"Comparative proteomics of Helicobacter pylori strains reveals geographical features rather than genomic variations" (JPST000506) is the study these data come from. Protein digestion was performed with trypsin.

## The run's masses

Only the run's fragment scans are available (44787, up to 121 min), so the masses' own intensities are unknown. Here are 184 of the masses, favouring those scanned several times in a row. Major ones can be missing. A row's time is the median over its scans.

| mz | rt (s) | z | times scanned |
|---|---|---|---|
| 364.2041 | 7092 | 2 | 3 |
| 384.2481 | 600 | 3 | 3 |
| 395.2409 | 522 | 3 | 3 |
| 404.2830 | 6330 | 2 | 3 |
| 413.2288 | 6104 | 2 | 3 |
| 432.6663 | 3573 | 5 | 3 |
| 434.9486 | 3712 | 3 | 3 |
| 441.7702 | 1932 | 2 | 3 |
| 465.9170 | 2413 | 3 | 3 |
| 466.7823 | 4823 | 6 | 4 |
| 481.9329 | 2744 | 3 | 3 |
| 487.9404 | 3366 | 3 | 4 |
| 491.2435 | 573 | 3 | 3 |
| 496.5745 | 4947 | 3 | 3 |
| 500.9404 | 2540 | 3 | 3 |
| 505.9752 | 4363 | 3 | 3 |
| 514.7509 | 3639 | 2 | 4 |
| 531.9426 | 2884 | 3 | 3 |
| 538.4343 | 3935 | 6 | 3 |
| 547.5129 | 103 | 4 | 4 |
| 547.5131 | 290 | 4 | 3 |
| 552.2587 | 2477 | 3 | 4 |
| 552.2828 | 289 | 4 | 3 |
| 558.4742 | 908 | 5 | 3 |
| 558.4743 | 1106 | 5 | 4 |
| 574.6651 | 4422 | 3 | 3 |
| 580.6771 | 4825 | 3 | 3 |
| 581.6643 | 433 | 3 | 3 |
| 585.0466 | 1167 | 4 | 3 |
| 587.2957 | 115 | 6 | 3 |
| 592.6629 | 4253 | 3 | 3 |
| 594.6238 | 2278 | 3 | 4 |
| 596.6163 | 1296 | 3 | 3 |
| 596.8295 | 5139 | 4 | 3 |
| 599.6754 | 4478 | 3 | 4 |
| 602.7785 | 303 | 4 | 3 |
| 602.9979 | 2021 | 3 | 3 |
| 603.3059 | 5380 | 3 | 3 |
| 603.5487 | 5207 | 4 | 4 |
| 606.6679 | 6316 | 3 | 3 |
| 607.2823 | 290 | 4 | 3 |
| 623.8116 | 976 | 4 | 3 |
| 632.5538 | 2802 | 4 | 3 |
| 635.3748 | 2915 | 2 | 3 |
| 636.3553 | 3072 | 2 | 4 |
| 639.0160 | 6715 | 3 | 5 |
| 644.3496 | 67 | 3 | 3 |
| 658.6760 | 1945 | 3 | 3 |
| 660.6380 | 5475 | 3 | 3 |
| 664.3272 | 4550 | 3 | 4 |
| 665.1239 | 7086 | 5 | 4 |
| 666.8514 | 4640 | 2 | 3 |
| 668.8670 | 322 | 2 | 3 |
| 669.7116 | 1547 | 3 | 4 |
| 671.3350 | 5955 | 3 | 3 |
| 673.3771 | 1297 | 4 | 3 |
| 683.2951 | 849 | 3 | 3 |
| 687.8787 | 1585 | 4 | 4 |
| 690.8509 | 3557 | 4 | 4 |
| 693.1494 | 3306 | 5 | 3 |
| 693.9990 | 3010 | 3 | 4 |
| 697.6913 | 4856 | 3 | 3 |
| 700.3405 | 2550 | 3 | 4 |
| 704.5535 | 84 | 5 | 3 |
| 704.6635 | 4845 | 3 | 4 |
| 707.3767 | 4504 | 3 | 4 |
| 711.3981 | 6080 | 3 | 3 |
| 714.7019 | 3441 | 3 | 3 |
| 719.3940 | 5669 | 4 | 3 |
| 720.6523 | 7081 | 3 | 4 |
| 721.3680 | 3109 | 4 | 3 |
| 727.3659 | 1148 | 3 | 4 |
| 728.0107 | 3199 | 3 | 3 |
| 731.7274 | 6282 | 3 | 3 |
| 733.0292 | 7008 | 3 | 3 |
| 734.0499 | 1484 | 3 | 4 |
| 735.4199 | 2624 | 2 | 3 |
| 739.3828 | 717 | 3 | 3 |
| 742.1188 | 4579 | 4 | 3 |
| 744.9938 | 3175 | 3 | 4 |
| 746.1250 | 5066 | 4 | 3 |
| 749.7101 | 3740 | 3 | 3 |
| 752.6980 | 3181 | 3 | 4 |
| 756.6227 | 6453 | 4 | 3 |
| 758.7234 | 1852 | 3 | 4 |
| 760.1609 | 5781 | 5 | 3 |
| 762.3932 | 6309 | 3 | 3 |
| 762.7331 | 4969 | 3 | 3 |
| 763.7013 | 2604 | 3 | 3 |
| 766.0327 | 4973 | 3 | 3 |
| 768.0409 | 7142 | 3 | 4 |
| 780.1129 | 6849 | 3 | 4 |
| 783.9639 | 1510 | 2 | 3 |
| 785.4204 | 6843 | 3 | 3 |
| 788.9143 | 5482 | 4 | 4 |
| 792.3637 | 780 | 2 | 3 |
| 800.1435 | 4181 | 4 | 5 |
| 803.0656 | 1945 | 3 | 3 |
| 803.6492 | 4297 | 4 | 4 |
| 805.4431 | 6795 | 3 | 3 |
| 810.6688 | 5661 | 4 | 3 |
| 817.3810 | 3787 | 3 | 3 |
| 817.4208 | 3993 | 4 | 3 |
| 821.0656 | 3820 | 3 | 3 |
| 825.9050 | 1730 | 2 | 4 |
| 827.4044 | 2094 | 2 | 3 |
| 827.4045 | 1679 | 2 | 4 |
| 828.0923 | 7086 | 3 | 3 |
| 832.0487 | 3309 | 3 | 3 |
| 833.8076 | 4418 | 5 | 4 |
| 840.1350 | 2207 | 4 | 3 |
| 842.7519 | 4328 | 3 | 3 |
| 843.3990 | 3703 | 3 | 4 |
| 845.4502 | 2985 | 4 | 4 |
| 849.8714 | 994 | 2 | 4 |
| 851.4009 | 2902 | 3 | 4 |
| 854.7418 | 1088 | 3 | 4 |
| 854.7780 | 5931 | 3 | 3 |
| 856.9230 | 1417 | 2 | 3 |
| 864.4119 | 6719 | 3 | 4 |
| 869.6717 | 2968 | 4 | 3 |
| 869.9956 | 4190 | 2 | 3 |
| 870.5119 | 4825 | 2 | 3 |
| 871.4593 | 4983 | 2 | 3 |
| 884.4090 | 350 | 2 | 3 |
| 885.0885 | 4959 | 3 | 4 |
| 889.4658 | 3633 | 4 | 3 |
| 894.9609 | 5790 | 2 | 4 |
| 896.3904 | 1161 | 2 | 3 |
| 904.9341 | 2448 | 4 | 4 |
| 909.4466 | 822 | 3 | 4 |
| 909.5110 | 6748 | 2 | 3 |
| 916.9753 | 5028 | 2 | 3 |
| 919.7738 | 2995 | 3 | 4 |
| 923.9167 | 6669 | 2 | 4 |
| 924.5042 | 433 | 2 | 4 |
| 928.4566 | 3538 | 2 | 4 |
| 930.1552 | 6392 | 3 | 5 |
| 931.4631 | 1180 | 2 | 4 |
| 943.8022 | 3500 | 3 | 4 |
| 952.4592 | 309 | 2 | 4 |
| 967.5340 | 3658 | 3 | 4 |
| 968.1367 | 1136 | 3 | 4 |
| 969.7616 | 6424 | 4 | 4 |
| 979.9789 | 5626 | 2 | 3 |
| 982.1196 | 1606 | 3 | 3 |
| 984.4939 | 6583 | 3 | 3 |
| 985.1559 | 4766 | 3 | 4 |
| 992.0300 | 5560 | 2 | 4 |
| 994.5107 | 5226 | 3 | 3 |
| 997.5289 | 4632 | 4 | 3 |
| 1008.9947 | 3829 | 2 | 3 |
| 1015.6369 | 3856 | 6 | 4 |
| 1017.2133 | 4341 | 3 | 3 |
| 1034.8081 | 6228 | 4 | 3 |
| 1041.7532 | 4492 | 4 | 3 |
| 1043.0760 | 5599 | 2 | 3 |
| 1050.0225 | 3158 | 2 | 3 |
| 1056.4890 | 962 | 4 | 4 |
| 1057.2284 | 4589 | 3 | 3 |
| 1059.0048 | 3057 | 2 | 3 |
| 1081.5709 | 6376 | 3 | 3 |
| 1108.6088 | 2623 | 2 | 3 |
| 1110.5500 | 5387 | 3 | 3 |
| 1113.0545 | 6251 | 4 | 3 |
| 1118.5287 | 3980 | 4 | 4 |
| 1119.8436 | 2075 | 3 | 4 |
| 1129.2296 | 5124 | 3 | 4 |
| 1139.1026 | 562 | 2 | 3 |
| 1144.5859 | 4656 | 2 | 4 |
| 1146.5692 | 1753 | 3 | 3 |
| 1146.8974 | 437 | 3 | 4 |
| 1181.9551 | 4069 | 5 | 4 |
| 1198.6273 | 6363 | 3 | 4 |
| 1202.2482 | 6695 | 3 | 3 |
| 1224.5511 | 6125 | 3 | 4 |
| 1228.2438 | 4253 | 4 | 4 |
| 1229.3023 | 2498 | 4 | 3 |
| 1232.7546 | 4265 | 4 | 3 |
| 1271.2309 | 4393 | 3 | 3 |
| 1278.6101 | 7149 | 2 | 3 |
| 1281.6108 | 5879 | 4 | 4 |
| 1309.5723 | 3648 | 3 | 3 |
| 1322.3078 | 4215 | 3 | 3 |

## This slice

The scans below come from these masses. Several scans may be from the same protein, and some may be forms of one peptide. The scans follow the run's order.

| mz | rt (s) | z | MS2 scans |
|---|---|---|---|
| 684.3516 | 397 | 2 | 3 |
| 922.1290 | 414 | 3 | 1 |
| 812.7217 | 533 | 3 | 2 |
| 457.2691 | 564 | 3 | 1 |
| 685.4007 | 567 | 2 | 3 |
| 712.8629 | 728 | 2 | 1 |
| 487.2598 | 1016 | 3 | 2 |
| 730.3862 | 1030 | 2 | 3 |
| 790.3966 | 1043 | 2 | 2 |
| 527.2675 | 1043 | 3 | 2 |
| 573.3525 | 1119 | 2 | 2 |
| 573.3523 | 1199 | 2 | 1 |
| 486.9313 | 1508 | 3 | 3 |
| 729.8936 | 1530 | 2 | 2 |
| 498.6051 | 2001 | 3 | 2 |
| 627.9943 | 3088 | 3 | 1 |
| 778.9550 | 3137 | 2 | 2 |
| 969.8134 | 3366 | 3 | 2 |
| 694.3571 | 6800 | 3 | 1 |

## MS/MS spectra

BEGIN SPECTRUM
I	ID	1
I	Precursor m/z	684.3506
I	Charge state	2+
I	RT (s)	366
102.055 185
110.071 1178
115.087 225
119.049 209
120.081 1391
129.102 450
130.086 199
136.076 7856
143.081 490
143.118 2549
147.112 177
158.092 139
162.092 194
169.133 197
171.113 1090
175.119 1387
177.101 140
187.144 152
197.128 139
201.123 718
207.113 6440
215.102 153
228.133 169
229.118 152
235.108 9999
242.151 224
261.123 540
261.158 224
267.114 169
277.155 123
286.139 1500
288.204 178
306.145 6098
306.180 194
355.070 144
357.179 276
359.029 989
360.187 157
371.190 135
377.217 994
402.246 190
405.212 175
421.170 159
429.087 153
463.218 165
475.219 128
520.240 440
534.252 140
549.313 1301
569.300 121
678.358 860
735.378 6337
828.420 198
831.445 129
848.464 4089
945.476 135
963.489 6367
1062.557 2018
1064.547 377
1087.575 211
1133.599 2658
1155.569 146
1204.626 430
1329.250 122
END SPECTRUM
Fragment matches:
175.119  y1
288.204  y2
402.246  y3
549.313  y4
678.358  y5
735.378  y6
848.464  y7
963.489  y8
1062.557  y9
1133.599  y10
1204.626  y11
235.108  b2
306.145  b3
405.212  b4
520.240  b5
158.092  y1-NH3
945.476  y8-H2O
207.113  a2
377.217  a4
115.087  internal-AA-CO
143.081  internal-AA
143.118  internal-AV-CO
171.113  internal-AV
201.123  internal-DL-CO
215.102  internal-VD
228.133  internal-NI
229.118  internal-DL
242.151  internal-AAV
286.139  internal-AVD
357.179  internal-AAVD
102.055  imm E
120.081  imm F
136.076  imm Y
Sequence: YAAVDLGEFNIR [99%]
From: Enoyl-ACP reductase (F7218_01660, A0A1Q4N084)

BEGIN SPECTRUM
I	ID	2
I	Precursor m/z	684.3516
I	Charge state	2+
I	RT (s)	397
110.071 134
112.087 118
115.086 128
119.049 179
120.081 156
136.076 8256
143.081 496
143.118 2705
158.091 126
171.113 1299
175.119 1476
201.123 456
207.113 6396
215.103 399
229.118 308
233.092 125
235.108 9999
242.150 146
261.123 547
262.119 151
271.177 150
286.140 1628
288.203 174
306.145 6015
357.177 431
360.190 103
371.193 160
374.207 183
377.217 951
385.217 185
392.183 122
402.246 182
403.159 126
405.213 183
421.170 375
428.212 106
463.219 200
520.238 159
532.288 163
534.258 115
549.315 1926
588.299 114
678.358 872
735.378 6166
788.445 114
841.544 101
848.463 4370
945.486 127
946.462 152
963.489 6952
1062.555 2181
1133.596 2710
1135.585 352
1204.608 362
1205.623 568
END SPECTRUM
Same precursor as scan 1. The peaks in common include that scan's y3, y4, y5, y6, y7, y8, y9 and y10.
Fragment matches:
175.119  y1
288.203  y2
402.246  y3
549.315  y4
678.358  y5
735.378  y6
848.463  y7
963.489  y8
1062.555  y9
1133.596  y10
235.108  b2
306.145  b3
405.213  b4
520.238  b5
158.091  y1-NH3
271.177  y2-NH3
385.217  y3-NH3
532.288  y4-NH3
945.486  y8-H2O
946.462  y8-NH3
207.113  a2
377.217  a4
115.086  internal-AA-CO
143.081  internal-AA
143.118  internal-AV-CO
171.113  internal-AV
201.123  internal-DL-CO
215.103  internal-VD
229.118  internal-DL
242.150  internal-AAV
262.119  internal-FN
286.140  internal-AVD
357.177  internal-AAVD
112.087  imm R-NH3
120.081  imm F
136.076  imm Y
Sequence: YAAVDLGEFNIR [99%]
From: Enoyl-ACP reductase (F7218_01660, A0A1Q4N084)

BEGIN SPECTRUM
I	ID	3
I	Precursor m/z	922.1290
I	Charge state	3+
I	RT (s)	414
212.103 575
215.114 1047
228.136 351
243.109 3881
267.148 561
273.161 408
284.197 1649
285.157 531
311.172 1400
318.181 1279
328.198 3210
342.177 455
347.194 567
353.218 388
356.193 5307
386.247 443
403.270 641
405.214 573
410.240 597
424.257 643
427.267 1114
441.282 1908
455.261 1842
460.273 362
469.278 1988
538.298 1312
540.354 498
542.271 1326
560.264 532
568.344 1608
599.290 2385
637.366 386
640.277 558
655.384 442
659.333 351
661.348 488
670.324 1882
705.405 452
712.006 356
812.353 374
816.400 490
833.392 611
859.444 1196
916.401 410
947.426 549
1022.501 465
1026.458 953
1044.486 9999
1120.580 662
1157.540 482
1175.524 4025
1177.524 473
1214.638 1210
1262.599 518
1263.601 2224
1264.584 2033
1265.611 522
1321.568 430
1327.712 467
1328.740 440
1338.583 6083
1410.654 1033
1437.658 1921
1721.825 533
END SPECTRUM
Fragment matches:
405.214  y4
542.271  y5
599.290  y6
670.324  y7
833.392  y8
947.426  y9
1044.486  y10
1175.524  y11
1338.583  y12
1437.658  y13
1721.825  y16
228.136  b3
285.157  b4
356.193  b5
469.278  b6
568.344  b7
655.384  b8
1214.638  b14
1327.712  b15
1026.458  y10-H2O
1321.568  y12-NH3
267.148  b4-H2O
637.366  b8-H2O
328.198  a5
441.282  a6
540.354  a7
212.103  internal-PN
243.109  internal-GGGA
284.197  internal-AIV
Sequence: IGGGAIVSLSSTGNLVYMPNYAGHGNSK [99%]
From: Enoyl-ACP reductase (F7218_01660, A0A1Q4N084)

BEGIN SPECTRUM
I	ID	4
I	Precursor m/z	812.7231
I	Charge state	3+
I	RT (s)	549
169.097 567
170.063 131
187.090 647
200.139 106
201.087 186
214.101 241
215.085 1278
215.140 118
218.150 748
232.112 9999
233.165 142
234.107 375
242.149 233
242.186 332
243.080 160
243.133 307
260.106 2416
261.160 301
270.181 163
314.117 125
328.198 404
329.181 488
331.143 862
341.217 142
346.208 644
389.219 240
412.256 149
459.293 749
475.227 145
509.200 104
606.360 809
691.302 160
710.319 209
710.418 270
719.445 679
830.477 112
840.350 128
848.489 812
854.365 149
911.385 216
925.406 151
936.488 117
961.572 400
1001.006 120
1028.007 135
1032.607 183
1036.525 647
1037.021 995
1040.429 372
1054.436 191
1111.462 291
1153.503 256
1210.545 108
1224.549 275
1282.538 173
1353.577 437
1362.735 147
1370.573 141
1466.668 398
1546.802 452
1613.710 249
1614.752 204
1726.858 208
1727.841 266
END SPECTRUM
Fragment matches:
218.150  y2
341.217  b3
200.139  a2
Sequence: NILNAFEEC(cam)GYEVNTHLVN(deam)AK [20%] or NILN(deam)AFEEC(cam)GYEVNTHLVNAK [10%] or NILNAFEEC(cam)GYEVN(deam)THLVNAK [5%]
From: Cytosine-specific methyltransferase (BIZ48_03590, A0A1Q9J9J9), if the peptide is right

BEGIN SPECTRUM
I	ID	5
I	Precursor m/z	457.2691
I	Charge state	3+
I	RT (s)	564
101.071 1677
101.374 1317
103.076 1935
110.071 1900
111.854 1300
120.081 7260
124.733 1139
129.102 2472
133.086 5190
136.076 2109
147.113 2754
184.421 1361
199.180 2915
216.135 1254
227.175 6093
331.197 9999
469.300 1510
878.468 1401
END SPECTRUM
Fragment matches:
147.113  y1
331.197  y3
227.175  b2
469.300  b4
129.102  y1-H2O
216.135  y2-H2O
199.180  a2
101.071  imm Q
Sequence: ILLEITQLDPSK [90%]
From: Restriction endonuclease subunit R (EGM89_07405, A0AB74KNU8)

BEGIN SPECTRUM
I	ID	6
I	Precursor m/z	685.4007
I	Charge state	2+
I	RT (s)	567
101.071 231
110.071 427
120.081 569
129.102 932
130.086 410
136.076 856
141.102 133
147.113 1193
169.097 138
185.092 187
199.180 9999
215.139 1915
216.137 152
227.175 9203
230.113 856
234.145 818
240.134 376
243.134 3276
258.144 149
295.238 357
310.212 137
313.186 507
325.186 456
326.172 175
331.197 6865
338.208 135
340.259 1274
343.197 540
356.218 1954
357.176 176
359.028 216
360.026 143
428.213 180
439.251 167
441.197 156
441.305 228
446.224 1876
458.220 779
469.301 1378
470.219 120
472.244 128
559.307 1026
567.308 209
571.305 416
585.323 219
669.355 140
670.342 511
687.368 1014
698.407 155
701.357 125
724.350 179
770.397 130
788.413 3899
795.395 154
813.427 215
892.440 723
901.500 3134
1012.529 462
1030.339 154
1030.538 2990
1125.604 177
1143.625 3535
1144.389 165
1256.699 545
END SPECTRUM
The same neutral mass as scan 5, at another charge and at about the same time. The peaks in common include scan 5's b2, b4, y1 and y3.
Fragment matches:
147.113  y1
234.145  y2
331.197  y3
446.224  y4
559.307  y5
687.368  y6
788.413  y7
901.500  y8
1030.538  y9
1143.625  y10
1256.699  y11
227.175  b2
340.259  b3
469.301  b4
129.102  y1-H2O
130.086  y1-NH3
313.186  y3-H2O
428.213  y4-H2O
669.355  y6-H2O
670.342  y6-NH3
770.397  y7-H2O
1012.529  y9-H2O
1125.604  y10-H2O
199.180  a2
441.305  a4
185.092  internal-PS
215.139  internal-IT
230.113  internal-TQ
243.134  internal-LE
325.186  internal-ITQ-H2O
326.172  internal-LDP
338.208  internal-LLE-H2O
343.197  internal-ITQ
356.218  internal-LLE
357.176  internal-QLD
458.220  internal-TQLD
101.071  imm Q
Sequence: ILLEITQLDPSK [99%]
From: Restriction endonuclease subunit R (EGM89_07405, A0AB74KNU8)

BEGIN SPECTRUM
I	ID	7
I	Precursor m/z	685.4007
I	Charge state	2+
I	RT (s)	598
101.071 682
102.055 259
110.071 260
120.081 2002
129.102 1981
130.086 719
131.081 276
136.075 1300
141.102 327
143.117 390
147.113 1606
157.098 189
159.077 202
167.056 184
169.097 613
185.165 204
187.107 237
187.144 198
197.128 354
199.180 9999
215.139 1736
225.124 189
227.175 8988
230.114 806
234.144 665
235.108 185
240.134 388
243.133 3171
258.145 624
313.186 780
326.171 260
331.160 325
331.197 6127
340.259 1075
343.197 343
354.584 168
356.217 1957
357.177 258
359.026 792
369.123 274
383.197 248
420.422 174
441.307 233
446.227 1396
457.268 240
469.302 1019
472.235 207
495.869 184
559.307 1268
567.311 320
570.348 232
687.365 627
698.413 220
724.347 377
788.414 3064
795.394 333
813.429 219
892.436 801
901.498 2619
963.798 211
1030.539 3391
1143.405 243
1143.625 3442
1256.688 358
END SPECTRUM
The same precursor as scan 6. Recurring here: scan 6's y3, y4, y5, y6, y7, y8, y9 and y10.
Fragment matches:
147.113  y1
234.144  y2
331.197  y3
446.227  y4
559.307  y5
687.365  y6
788.414  y7
901.498  y8
1030.539  y9
1143.625  y10
227.175  b2
340.259  b3
469.302  b4
129.102  y1-H2O
130.086  y1-NH3
313.186  y3-H2O
199.180  a2
441.307  a4
187.144  internal-IT-CO
197.128  internal-IT-H2O
215.139  internal-IT
225.124  internal-LE-H2O
230.114  internal-TQ
243.133  internal-LE
326.171  internal-LDP
343.197  internal-ITQ
356.217  internal-LLE
357.177  internal-QLD
457.268  internal-LEIT
101.071  imm Q
102.055  imm E
Sequence: ILLEITQLDPSK [99%]
From: Restriction endonuclease subunit R (EGM89_07405, A0AB74KNU8)

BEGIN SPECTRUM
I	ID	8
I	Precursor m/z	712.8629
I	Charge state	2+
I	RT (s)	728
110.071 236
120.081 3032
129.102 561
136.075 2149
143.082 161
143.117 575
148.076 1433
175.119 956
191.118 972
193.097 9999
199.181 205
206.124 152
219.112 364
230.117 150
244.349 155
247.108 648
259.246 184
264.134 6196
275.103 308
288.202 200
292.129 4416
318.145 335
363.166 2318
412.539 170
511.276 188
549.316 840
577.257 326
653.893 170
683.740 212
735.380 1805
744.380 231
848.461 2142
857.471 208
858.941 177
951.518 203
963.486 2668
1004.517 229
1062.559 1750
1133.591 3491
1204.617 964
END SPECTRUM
Against scan 2, the neutral mass is about 57.02 Da heavier. Shared peaks include that scan's y1, y2, y4, y6, y7, y8, y9 and y10. Shifted by that mass: that scan's b2 to 292.129, b3 to 363.166, b5 to 577.257.
Fragment matches:
175.119  y1
288.202  y2
549.316  y4
735.380  y6
848.461  y7
963.486  y8
1062.559  y9
1133.591  y10
1204.617  y11
292.129  b2
363.166  b3
577.257  b5
193.097  a1
264.134  a2
143.082  internal-AA
120.081  imm F
136.075  imm Y
Sequence: (cam)-YAAVDLGEFNIR [85%]
From: Enoyl-ACP reductase (F7218_01660, A0A1Q4N084)

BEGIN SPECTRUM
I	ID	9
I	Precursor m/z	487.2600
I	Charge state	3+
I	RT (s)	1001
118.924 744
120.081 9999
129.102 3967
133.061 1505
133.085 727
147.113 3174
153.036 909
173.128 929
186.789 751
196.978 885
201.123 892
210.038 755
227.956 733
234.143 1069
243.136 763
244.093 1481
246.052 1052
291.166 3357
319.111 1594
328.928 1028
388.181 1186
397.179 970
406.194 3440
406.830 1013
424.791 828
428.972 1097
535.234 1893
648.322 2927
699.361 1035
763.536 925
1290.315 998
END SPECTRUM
Fragment matches:
147.113  y1
234.143  y2
291.166  y3
406.194  y4
535.234  y5
648.322  y6
699.361  b7
129.102  y1-H2O
388.181  y4-H2O
Sequence: ATNEVLAILEN(deam)GSK [99%]
From: Chemotaxis protein (CV728_07105, A0A518YGP1)

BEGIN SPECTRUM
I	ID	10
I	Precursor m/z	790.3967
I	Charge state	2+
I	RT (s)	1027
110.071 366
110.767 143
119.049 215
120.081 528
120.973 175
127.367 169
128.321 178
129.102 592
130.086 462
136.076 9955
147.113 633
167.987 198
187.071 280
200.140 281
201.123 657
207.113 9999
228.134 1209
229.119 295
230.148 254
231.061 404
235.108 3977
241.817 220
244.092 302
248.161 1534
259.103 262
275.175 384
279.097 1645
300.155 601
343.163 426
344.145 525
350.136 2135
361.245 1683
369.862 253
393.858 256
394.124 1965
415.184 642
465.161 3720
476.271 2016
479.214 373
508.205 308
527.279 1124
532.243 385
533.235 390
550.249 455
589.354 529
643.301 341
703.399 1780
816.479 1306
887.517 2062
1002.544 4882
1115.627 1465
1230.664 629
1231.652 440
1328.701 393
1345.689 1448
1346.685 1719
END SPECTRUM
Fragment matches:
147.113  y1
248.161  y2
361.245  y3
476.271  y4
589.354  y5
703.399  y6
816.479  y7
887.517  y8
1002.544  y9
1115.627  y10
1230.664  y11
1345.689  y12
235.108  b2
350.136  b3
465.161  b4
129.102  y1-H2O
130.086  y1-NH3
230.148  y2-H2O
207.113  a2
187.071  internal-DA
200.140  internal-LN-CO
201.123  internal-DI-CO
228.134  internal-LN
229.119  internal-DI
231.061  internal-DD
279.097  internal-YD
300.155  internal-IDA
343.163  internal-NLD
344.145  internal-DDI
394.124  internal-YDD
415.184  internal-DIDA
136.076  imm Y
1346.685  y12 M+1
Sequence: AYDDIDALNLDLTK [99%]
From: Biopolymer transport protein ExbB (exbB, O25897)

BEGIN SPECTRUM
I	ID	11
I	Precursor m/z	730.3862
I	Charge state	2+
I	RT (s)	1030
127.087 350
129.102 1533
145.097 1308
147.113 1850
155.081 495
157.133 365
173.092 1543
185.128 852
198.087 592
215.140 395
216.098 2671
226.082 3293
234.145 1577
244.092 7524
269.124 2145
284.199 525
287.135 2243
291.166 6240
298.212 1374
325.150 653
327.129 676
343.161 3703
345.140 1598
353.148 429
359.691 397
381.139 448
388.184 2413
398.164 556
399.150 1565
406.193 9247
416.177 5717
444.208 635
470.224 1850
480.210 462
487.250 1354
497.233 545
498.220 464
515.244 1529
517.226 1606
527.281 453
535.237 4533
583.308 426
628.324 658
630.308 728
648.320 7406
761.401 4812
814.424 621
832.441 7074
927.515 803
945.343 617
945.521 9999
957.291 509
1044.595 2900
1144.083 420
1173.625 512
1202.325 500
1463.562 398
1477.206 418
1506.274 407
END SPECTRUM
Same neutral mass as scan 9, in a different charge state and at about the same time. Shared peaks include that scan's y1, y2, y3, y4, y5 and y6.
Fragment matches:
147.113  y1
234.145  y2
291.166  y3
406.193  y4
535.237  y5
648.320  y6
761.401  y7
832.441  y8
945.521  y9
1044.595  y10
1173.625  y11
173.092  b2
287.135  b3
416.177  b4
515.244  b5
628.324  b6
129.102  y1-H2O
388.184  y4-H2O
517.226  y5-H2O
630.308  y6-H2O
814.424  y8-H2O
927.515  y9-H2O
155.081  b2-H2O
269.124  b3-H2O
398.164  b4-H2O
399.150  b4-NH3
497.233  b5-H2O
498.220  b5-NH3
145.097  a2
487.250  a5
157.133  internal-LA-CO
185.128  internal-LA
198.087  internal-TN-H2O
216.098  internal-TN
226.082  internal-NE-H2O
244.092  internal-NE
284.199  internal-VLA
298.212  internal-LAI
325.150  internal-NEV-H2O
327.129  internal-TNE-H2O
343.161  internal-NEV
345.140  internal-TNE
444.208  internal-TNEV
Sequence: ATNEVLAILEN(deam)GSK [99%]
From: Chemotaxis protein (CV728_07105, A0A518YGP1)

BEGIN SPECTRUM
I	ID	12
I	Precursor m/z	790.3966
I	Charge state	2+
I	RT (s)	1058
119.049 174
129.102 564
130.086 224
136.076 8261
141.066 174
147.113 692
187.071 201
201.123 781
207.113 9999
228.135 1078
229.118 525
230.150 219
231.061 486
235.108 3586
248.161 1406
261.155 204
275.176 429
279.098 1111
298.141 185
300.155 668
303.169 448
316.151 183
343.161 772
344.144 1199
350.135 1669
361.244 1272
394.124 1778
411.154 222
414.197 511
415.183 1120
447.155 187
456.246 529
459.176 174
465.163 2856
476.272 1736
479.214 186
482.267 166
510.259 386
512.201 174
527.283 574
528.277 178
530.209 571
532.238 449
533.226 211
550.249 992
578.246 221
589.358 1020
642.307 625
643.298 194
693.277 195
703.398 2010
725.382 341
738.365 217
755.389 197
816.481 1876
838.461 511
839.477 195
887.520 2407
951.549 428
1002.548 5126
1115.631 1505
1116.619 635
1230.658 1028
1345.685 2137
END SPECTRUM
Same precursor as scan 10. Shared peaks include that scan's y5, y6, y7, y8, y9, y10, y11 and y12.
Fragment matches:
147.113  y1
248.161  y2
361.244  y3
476.272  y4
589.358  y5
703.398  y6
816.481  y7
887.520  y8
1002.548  y9
1115.631  y10
1230.658  y11
1345.685  y12
235.108  b2
350.135  b3
465.163  b4
578.246  b5
693.277  b6
129.102  y1-H2O
130.086  y1-NH3
230.150  y2-H2O
447.155  b4-H2O
207.113  a2
550.249  a5
187.071  internal-DA
201.123  internal-DI-CO
228.135  internal-LN
229.118  internal-DI
231.061  internal-DD
279.098  internal-YD
300.155  internal-IDA
343.161  internal-NLD
344.144  internal-DDI
394.124  internal-YDD
414.197  internal-DALN
415.183  internal-DIDA
456.246  internal-LNLD
459.176  internal-DDID
136.076  imm Y
Sequence: AYDDIDALNLDLTK [99%]
From: Biopolymer transport protein ExbB (exbB, O25897)

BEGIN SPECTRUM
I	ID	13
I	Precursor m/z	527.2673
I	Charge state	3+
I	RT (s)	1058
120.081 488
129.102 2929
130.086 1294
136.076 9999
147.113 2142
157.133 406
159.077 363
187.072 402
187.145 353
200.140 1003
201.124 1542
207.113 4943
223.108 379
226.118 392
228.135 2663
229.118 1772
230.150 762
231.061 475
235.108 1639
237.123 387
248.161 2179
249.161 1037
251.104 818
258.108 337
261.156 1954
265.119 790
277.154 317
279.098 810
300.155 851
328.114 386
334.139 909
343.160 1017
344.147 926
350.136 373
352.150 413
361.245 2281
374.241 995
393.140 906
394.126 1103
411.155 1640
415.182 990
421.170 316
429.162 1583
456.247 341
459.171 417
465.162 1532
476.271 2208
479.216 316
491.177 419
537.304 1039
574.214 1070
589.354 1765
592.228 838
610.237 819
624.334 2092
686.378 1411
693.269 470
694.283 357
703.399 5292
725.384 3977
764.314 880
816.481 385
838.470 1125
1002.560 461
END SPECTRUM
Same neutral mass as scan 10, in a different charge state. Shared peaks include that scan's y1, y2, y3, y4, y5, y6, y7 and y9.
Fragment matches:
147.113  y1
248.161  y2
361.245  y3
476.271  y4
589.354  y5
703.399  y6
816.481  y7
1002.560  y9
235.108  b2
350.136  b3
465.162  b4
693.269  b6
764.314  b7
129.102  y1-H2O
130.086  y1-NH3
230.150  y2-H2O
686.378  y6-NH3
207.113  a2
159.077  internal-DA-CO
187.072  internal-DA
200.140  internal-LN-CO
201.124  internal-DI-CO
228.135  internal-LN
229.118  internal-DI
231.061  internal-DD
251.104  internal-YD-CO
279.098  internal-YD
300.155  internal-IDA
343.160  internal-NLD
344.147  internal-DDI
394.126  internal-YDD
415.182  internal-DIDA
456.247  internal-LNLD
459.171  internal-DDID
136.076  imm Y
Sequence: AYDDIDALNLDLTK [99%]
From: Biopolymer transport protein ExbB (exbB, O25897)

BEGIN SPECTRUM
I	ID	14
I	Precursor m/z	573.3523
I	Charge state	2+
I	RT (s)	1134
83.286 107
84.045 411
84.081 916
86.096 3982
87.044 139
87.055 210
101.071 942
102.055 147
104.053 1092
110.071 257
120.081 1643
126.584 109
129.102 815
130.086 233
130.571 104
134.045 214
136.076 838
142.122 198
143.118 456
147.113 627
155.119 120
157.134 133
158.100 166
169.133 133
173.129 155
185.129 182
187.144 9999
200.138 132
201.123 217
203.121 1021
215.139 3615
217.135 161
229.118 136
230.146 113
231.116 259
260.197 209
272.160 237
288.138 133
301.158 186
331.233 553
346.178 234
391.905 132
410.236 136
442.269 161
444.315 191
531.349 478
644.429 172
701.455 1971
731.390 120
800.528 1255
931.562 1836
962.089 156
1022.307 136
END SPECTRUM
Fragment matches:
147.113  y1
260.197  y2
331.233  y3
444.315  y4
531.349  y5
644.429  y6
701.455  y7
800.528  y8
931.562  y9
215.139  b2
346.178  b3
129.102  y1-H2O
130.086  y1-NH3
187.144  a2
157.134  internal-LA-CO
173.129  internal-LS-CO
185.129  internal-LA
201.123  internal-LS
203.121  internal-MV-CO
231.116  internal-MV
272.160  internal-SLA
288.138  internal-MVG
84.081  imm K-NH3
86.096  imm L/I
104.053  imm M
Sequence: TIMVGLSLALK [99%]
From: Biopolymer transport protein ExbB (exbB, O25897)

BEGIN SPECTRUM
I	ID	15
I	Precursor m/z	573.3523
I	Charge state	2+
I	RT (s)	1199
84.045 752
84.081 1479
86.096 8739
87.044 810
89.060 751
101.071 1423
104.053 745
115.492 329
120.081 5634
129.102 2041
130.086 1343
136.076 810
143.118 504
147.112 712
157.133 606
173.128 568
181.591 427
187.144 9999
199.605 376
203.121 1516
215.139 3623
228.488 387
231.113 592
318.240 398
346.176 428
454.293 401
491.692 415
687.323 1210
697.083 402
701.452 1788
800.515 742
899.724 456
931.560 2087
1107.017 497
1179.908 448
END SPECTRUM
The same precursor as scan 14. The peaks in common include that scan's b2, b3, y1, y7, y8 and y9.
Fragment matches:
147.112  y1
701.452  y7
800.515  y8
931.560  y9
215.139  b2
346.176  b3
129.102  y1-H2O
130.086  y1-NH3
187.144  a2
203.121  internal-MV-CO
231.113  internal-MV
84.081  imm K-NH3
86.096  imm L/I
104.053  imm M
Sequence: TIMVGLSLALK [90%]
From: Biopolymer transport protein ExbB (exbB, O25897)

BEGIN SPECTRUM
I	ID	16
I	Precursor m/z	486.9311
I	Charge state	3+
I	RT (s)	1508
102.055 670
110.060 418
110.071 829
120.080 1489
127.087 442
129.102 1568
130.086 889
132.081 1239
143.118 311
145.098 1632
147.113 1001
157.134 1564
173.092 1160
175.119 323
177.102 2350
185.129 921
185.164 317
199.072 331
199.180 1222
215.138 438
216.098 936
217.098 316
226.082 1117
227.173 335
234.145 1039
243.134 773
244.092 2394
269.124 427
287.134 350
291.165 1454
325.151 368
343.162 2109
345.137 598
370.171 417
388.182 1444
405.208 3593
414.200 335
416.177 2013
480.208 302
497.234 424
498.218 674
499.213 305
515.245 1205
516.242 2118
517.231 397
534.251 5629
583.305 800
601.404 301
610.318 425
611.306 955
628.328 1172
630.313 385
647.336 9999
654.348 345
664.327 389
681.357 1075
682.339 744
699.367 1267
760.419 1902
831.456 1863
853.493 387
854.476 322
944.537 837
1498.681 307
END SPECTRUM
Compared with scan 11, the neutral mass is about 0.99 Da lighter. Recurring here: that scan's b2, b3, b4, b5, b6, y1, y2 and y3. Moved by the same mass: scan 11's y4 to 405.208, y5 to 534.251, y6 to 647.336, y7 to 760.419, y8 to 831.456.
Fragment matches:
147.113  y1
234.145  y2
291.165  y3
405.208  y4
534.251  y5
647.336  y6
760.419  y7
831.456  y8
944.537  y9
173.092  b2
287.134  b3
416.177  b4
515.245  b5
628.328  b6
699.367  b7
129.102  y1-H2O
130.086  y1-NH3
388.182  y4-NH3
516.242  y5-H2O
630.313  y6-NH3
269.124  b3-H2O
497.234  b5-H2O
498.218  b5-NH3
610.318  b6-H2O
611.306  b6-NH3
681.357  b7-H2O
682.339  b7-NH3
145.098  a2
157.134  internal-LA-CO
185.129  internal-LA
199.180  internal-IL-CO
215.138  internal-LE-CO
216.098  internal-TN
226.082  internal-NE-H2O
227.173  internal-IL
243.134  internal-LE
244.092  internal-NE
325.151  internal-NEV-H2O
343.162  internal-NEV
345.137  internal-TNE
414.200  internal-LENG
102.055  imm E
Sequence: ATNEVLAILENGSK [99%]
From: Chemotaxis protein (CV728_07105, A0A518YGP1)

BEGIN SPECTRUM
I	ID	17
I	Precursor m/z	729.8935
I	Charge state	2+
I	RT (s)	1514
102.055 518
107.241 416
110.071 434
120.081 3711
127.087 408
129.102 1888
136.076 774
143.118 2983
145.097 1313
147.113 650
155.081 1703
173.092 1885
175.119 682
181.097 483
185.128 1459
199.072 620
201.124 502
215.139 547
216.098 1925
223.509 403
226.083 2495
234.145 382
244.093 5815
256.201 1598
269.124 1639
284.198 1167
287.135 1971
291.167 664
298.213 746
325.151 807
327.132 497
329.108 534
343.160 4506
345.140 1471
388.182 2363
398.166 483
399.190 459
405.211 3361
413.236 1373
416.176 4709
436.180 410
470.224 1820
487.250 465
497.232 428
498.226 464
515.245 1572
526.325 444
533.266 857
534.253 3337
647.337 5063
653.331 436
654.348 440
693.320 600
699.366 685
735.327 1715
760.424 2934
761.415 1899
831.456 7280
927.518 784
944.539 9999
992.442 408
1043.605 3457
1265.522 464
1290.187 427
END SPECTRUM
The same neutral mass as scan 16, at another charge and at about the same time. Shared peaks include scan 16's y2, y3, y4, y5, y6, y7, y8 and y9.
Fragment matches:
147.113  y1
234.145  y2
291.167  y3
405.211  y4
534.253  y5
647.337  y6
760.424  y7
831.456  y8
944.539  y9
1043.605  y10
173.092  b2
287.135  b3
416.176  b4
515.245  b5
699.366  b7
129.102  y1-H2O
388.182  y4-NH3
927.518  y9-NH3
155.081  b2-H2O
269.124  b3-H2O
398.166  b4-H2O
497.232  b5-H2O
498.226  b5-NH3
145.097  a2
487.250  a5
185.128  internal-LA
216.098  internal-TN
226.083  internal-NE-H2O
244.093  internal-NE
284.198  internal-VLA
298.213  internal-LAI
325.151  internal-NEV-H2O
327.132  internal-TNE-H2O
343.160  internal-NEV
345.140  internal-TNE
413.236  internal-EVLA
102.055  imm E
Sequence: ATNEVLAILENGSK [99%]
From: Chemotaxis protein (CV728_07105, A0A518YGP1)

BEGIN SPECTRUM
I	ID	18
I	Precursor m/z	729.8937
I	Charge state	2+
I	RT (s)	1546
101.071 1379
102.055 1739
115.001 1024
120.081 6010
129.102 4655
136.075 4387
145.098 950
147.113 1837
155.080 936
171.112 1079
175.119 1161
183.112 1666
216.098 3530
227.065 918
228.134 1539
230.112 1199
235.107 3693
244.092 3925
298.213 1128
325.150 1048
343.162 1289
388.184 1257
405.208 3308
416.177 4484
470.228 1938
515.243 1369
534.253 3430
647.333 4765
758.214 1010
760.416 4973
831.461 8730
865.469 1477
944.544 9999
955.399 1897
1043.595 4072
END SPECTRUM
The same precursor as scan 17. Shared peaks include scan 17's y1, y4, y5, y6, y7, y8, y9 and y10.
Fragment matches:
147.113  y1
405.208  y4
534.253  y5
647.333  y6
760.416  y7
831.461  y8
944.544  y9
1043.595  y10
416.177  b4
515.243  b5
129.102  y1-H2O
388.184  y4-NH3
155.080  b2-H2O
145.098  a2
216.098  internal-TN
244.092  internal-NE
298.213  internal-LAI
325.150  internal-NEV-H2O
343.162  internal-NEV
102.055  imm E
Sequence: ATNEVLAILENGSK [99%]
From: Chemotaxis protein (CV728_07105, A0A518YGP1)

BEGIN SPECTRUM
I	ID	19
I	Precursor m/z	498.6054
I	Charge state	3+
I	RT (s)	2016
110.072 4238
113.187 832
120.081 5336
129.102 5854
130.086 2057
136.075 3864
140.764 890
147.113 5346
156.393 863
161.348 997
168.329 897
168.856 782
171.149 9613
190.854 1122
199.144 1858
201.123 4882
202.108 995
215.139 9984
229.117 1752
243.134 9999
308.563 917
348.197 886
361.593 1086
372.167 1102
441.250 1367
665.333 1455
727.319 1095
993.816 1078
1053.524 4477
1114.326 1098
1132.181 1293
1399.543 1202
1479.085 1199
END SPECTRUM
Fragment matches:
147.113  y1
441.250  y3
665.333  y5
1053.524  y9
243.134  b2
129.102  y1-H2O
130.086  y1-NH3
215.139  a2
171.149  internal-VV-CO
199.144  internal-VV
201.123  internal-LS
229.117  internal-EV
372.167  internal-SHF
110.072  imm H
120.081  imm F
Sequence: LEVVSSTLSHFFK [90%]
From: Chemotaxis protein (CV728_07105, A0A518YGP1)

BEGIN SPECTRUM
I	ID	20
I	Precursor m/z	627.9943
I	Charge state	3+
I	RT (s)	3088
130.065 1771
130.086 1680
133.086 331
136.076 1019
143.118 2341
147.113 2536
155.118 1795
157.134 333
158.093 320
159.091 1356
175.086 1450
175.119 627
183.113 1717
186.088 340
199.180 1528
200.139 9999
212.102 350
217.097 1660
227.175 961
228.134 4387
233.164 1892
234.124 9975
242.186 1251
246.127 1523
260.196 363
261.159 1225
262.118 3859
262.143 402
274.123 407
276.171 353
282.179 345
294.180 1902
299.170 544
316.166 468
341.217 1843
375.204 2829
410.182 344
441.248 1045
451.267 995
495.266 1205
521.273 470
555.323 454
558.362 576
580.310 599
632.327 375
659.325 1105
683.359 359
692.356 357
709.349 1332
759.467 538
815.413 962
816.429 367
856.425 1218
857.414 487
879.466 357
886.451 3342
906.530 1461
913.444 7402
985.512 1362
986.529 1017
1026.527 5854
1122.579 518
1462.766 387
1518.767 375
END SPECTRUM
Fragment matches:
147.113  y1
294.180  y2
441.248  y3
659.325  y5
815.413  y7
886.451  y8
985.512  y9
1122.579  y10
262.118  b2
375.204  b3
130.086  y1-NH3
276.171  y2-H2O
234.124  a2
299.170  internal-LAN
Sequence: NFILANSHVAGVSMFFK [99%]
From: Chemotaxis protein (CV728_07105, A0A518YGP1)
Probable co-eluting peptide: NLLGFEEYLR/2 at m/z 627.33, with y1 175.119, b2 228.134, b3 341.217, y3 451.267, y4 580.310, y5 709.349, y6 856.425, y7 913.444, y8 1026.527

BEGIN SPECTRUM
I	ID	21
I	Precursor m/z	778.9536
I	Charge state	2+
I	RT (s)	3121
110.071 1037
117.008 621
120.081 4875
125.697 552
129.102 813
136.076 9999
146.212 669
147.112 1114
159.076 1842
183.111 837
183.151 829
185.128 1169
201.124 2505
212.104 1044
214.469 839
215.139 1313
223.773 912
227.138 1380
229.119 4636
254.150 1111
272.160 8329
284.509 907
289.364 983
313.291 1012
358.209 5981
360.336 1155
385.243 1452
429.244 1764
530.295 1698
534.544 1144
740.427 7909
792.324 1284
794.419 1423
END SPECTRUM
Fragment matches:
147.112  y1
358.209  y3
429.244  y4
530.295  y5
740.427  y7
159.076  b2
272.160  b3
385.243  b4
129.102  y1-H2O
254.150  b3-H2O
185.128  internal-AL
212.104  internal-PN
215.139  internal-IT
120.081  imm F
Sequence: SALLATFIPITAPNK [99%]
From: Glycosyltransferase family 9 protein (F7218_07760, A0A7K1P1Z3)

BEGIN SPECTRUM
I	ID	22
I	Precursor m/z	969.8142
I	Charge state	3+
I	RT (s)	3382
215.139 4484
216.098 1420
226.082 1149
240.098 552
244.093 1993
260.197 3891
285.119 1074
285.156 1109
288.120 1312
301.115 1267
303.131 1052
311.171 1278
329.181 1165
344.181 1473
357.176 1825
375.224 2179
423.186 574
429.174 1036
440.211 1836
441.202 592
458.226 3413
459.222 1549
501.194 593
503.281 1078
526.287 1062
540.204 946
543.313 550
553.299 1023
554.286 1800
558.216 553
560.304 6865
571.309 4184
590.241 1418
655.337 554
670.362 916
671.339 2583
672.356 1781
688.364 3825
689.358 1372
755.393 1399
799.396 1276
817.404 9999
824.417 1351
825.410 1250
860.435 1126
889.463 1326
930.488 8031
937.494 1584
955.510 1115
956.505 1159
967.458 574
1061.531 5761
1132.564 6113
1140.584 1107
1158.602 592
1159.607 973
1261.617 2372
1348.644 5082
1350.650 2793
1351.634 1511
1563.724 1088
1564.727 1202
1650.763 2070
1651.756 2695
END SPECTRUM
Fragment matches:
260.197  y2
375.224  y3
503.281  y4
560.304  y5
688.364  y6
817.404  y7
930.488  y8
1061.531  y9
1132.564  y10
1261.617  y11
1348.644  y12
1563.724  y14
1650.763  y15
215.139  b2
344.181  b3
458.226  b4
571.309  b5
672.356  b6
860.435  b8
1158.602  b11
671.339  y6-NH3
799.396  y7-H2O
440.211  b4-H2O
441.202  b4-NH3
553.299  b5-H2O
554.286  b5-NH3
755.393  b7-H2O
955.510  b9-H2O
1140.584  b11-H2O
543.313  a5
216.098  internal-SQ
226.082  internal-EN-H2O
244.093  internal-EN
285.119  internal-SSQ-H2O
285.156  internal-QGV
288.120  internal-SEA
301.115  internal-GQD
303.131  internal-SSQ
311.171  internal-NIT-H2O
329.181  internal-NIT
357.176  internal-IEN
429.174  internal-QGQD
956.505  b9-H2O M+1
1564.727  y14 M+1
1651.756  y15 M+1
Sequence: TIENITTSIQGVSSQSEAMIEQGQDIK [99%]
From: Chemotaxis protein (CV728_07105, A0A518YGP1)

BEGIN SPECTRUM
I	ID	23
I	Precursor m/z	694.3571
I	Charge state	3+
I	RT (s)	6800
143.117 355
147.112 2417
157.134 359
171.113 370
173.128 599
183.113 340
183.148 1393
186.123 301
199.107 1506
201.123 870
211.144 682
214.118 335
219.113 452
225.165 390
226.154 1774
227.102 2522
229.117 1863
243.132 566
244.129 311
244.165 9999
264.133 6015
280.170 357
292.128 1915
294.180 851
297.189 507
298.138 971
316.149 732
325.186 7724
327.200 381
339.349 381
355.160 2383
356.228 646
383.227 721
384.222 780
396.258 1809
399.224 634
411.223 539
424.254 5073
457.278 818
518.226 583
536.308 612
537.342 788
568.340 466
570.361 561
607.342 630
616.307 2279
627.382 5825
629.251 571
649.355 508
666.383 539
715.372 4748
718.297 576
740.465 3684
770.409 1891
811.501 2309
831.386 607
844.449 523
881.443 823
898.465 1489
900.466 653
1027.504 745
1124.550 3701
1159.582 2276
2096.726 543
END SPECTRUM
Fragment matches:
147.112  y1
294.180  y2
536.308  y4
607.342  y5
770.409  y6
898.465  y7
1027.504  y8
1124.550  y9
292.128  b2
616.307  b5
715.372  b6
881.443  y7-NH3
264.133  a2
325.186  internal-PLN
327.200  internal-LNV
355.160  internal-PEQ
424.254  internal-PLNV
518.226  internal-PEQY
666.383  internal-PLNVLE
718.297  internal-PEQYAE
Sequence: (cam)-AYPLNVLEPEQYAELFK [75%]
From: Enoyl-ACP reductase (F7218_01660, A0A1Q4N084), if the peptide is right

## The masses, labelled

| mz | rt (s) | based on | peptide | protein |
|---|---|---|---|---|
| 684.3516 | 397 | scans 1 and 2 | YAAVDLGEFNIR | Enoyl-ACP reductase (A0A1Q4N084) |
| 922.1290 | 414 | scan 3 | IGGGAIVSLSSTGNLVYMPNYAGHGNSK | Enoyl-ACP reductase (A0A1Q4N084) |
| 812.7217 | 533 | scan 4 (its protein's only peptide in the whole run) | NILNAFEEC(cam)GYEVNTHLVN(deam)AK (only a guess) | Cytosine-specific methyltransferase (A0A1Q9J9J9), if the peptide is right (rests on one peptide) |
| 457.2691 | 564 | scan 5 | ILLEITQLDPSK | Restriction endonuclease subunit R (A0AB74KNU8) |
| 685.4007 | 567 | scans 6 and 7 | ILLEITQLDPSK | Restriction endonuclease subunit R (A0AB74KNU8) |
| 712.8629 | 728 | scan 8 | (cam)-YAAVDLGEFNIR | Enoyl-ACP reductase (A0A1Q4N084) |
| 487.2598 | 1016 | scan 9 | ATNEVLAILEN(deam)GSK | Chemotaxis protein (A0A518YGP1) |
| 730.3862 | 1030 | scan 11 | ATNEVLAILEN(deam)GSK | Chemotaxis protein (A0A518YGP1) |
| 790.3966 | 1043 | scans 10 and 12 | AYDDIDALNLDLTK | exbB |
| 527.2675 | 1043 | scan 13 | AYDDIDALNLDLTK | exbB |
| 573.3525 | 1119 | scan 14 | TIMVGLSLALK | exbB |
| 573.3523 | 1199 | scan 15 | TIMVGLSLALK | exbB |
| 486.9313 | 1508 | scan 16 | ATNEVLAILENGSK | Chemotaxis protein (A0A518YGP1) |
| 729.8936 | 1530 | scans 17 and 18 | ATNEVLAILENGSK | Chemotaxis protein (A0A518YGP1) |
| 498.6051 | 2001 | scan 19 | LEVVSSTLSHFFK | Chemotaxis protein (A0A518YGP1) |
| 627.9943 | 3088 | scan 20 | NFILANSHVAGVSMFFK | Chemotaxis protein (A0A518YGP1) |
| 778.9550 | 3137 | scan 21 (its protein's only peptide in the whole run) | SALLATFIPITAPNK | Glycosyltransferase family 9 protein (A0A7K1P1Z3) (rests on one peptide) |
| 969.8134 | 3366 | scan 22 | TIENITTSIQGVSSQSEAMIEQGQDIK | Chemotaxis protein (A0A518YGP1) |
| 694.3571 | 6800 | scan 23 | (cam)-AYPLNVLEPEQYAELFK (uncertain) | Enoyl-ACP reductase (A0A1Q4N084), if the peptide is right |

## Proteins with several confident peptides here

- Scans 1, 2, 3 and 8: 2 peptides of Enoyl-ACP reductase (F7218_01660, A0A1Q4N084). These scans cover residues 143-170 and 179-190 of its 262 residues. Scan 23 may belong here too.
- Scans 9, 11, 16, 17, 18, 19, 20 and 22: 4 peptides of Chemotaxis protein (CV728_07105, A0A518YGP1). These scans cover residues 90-106, 234-247, 331-343 and 522-548 of its 675 residues.
- Scans 10, 12, 13, 14 and 15: 2 peptides of Biopolymer transport protein ExbB (exbB, O25897). These scans cover residues 46-59 and 100-110 of its 145 residues.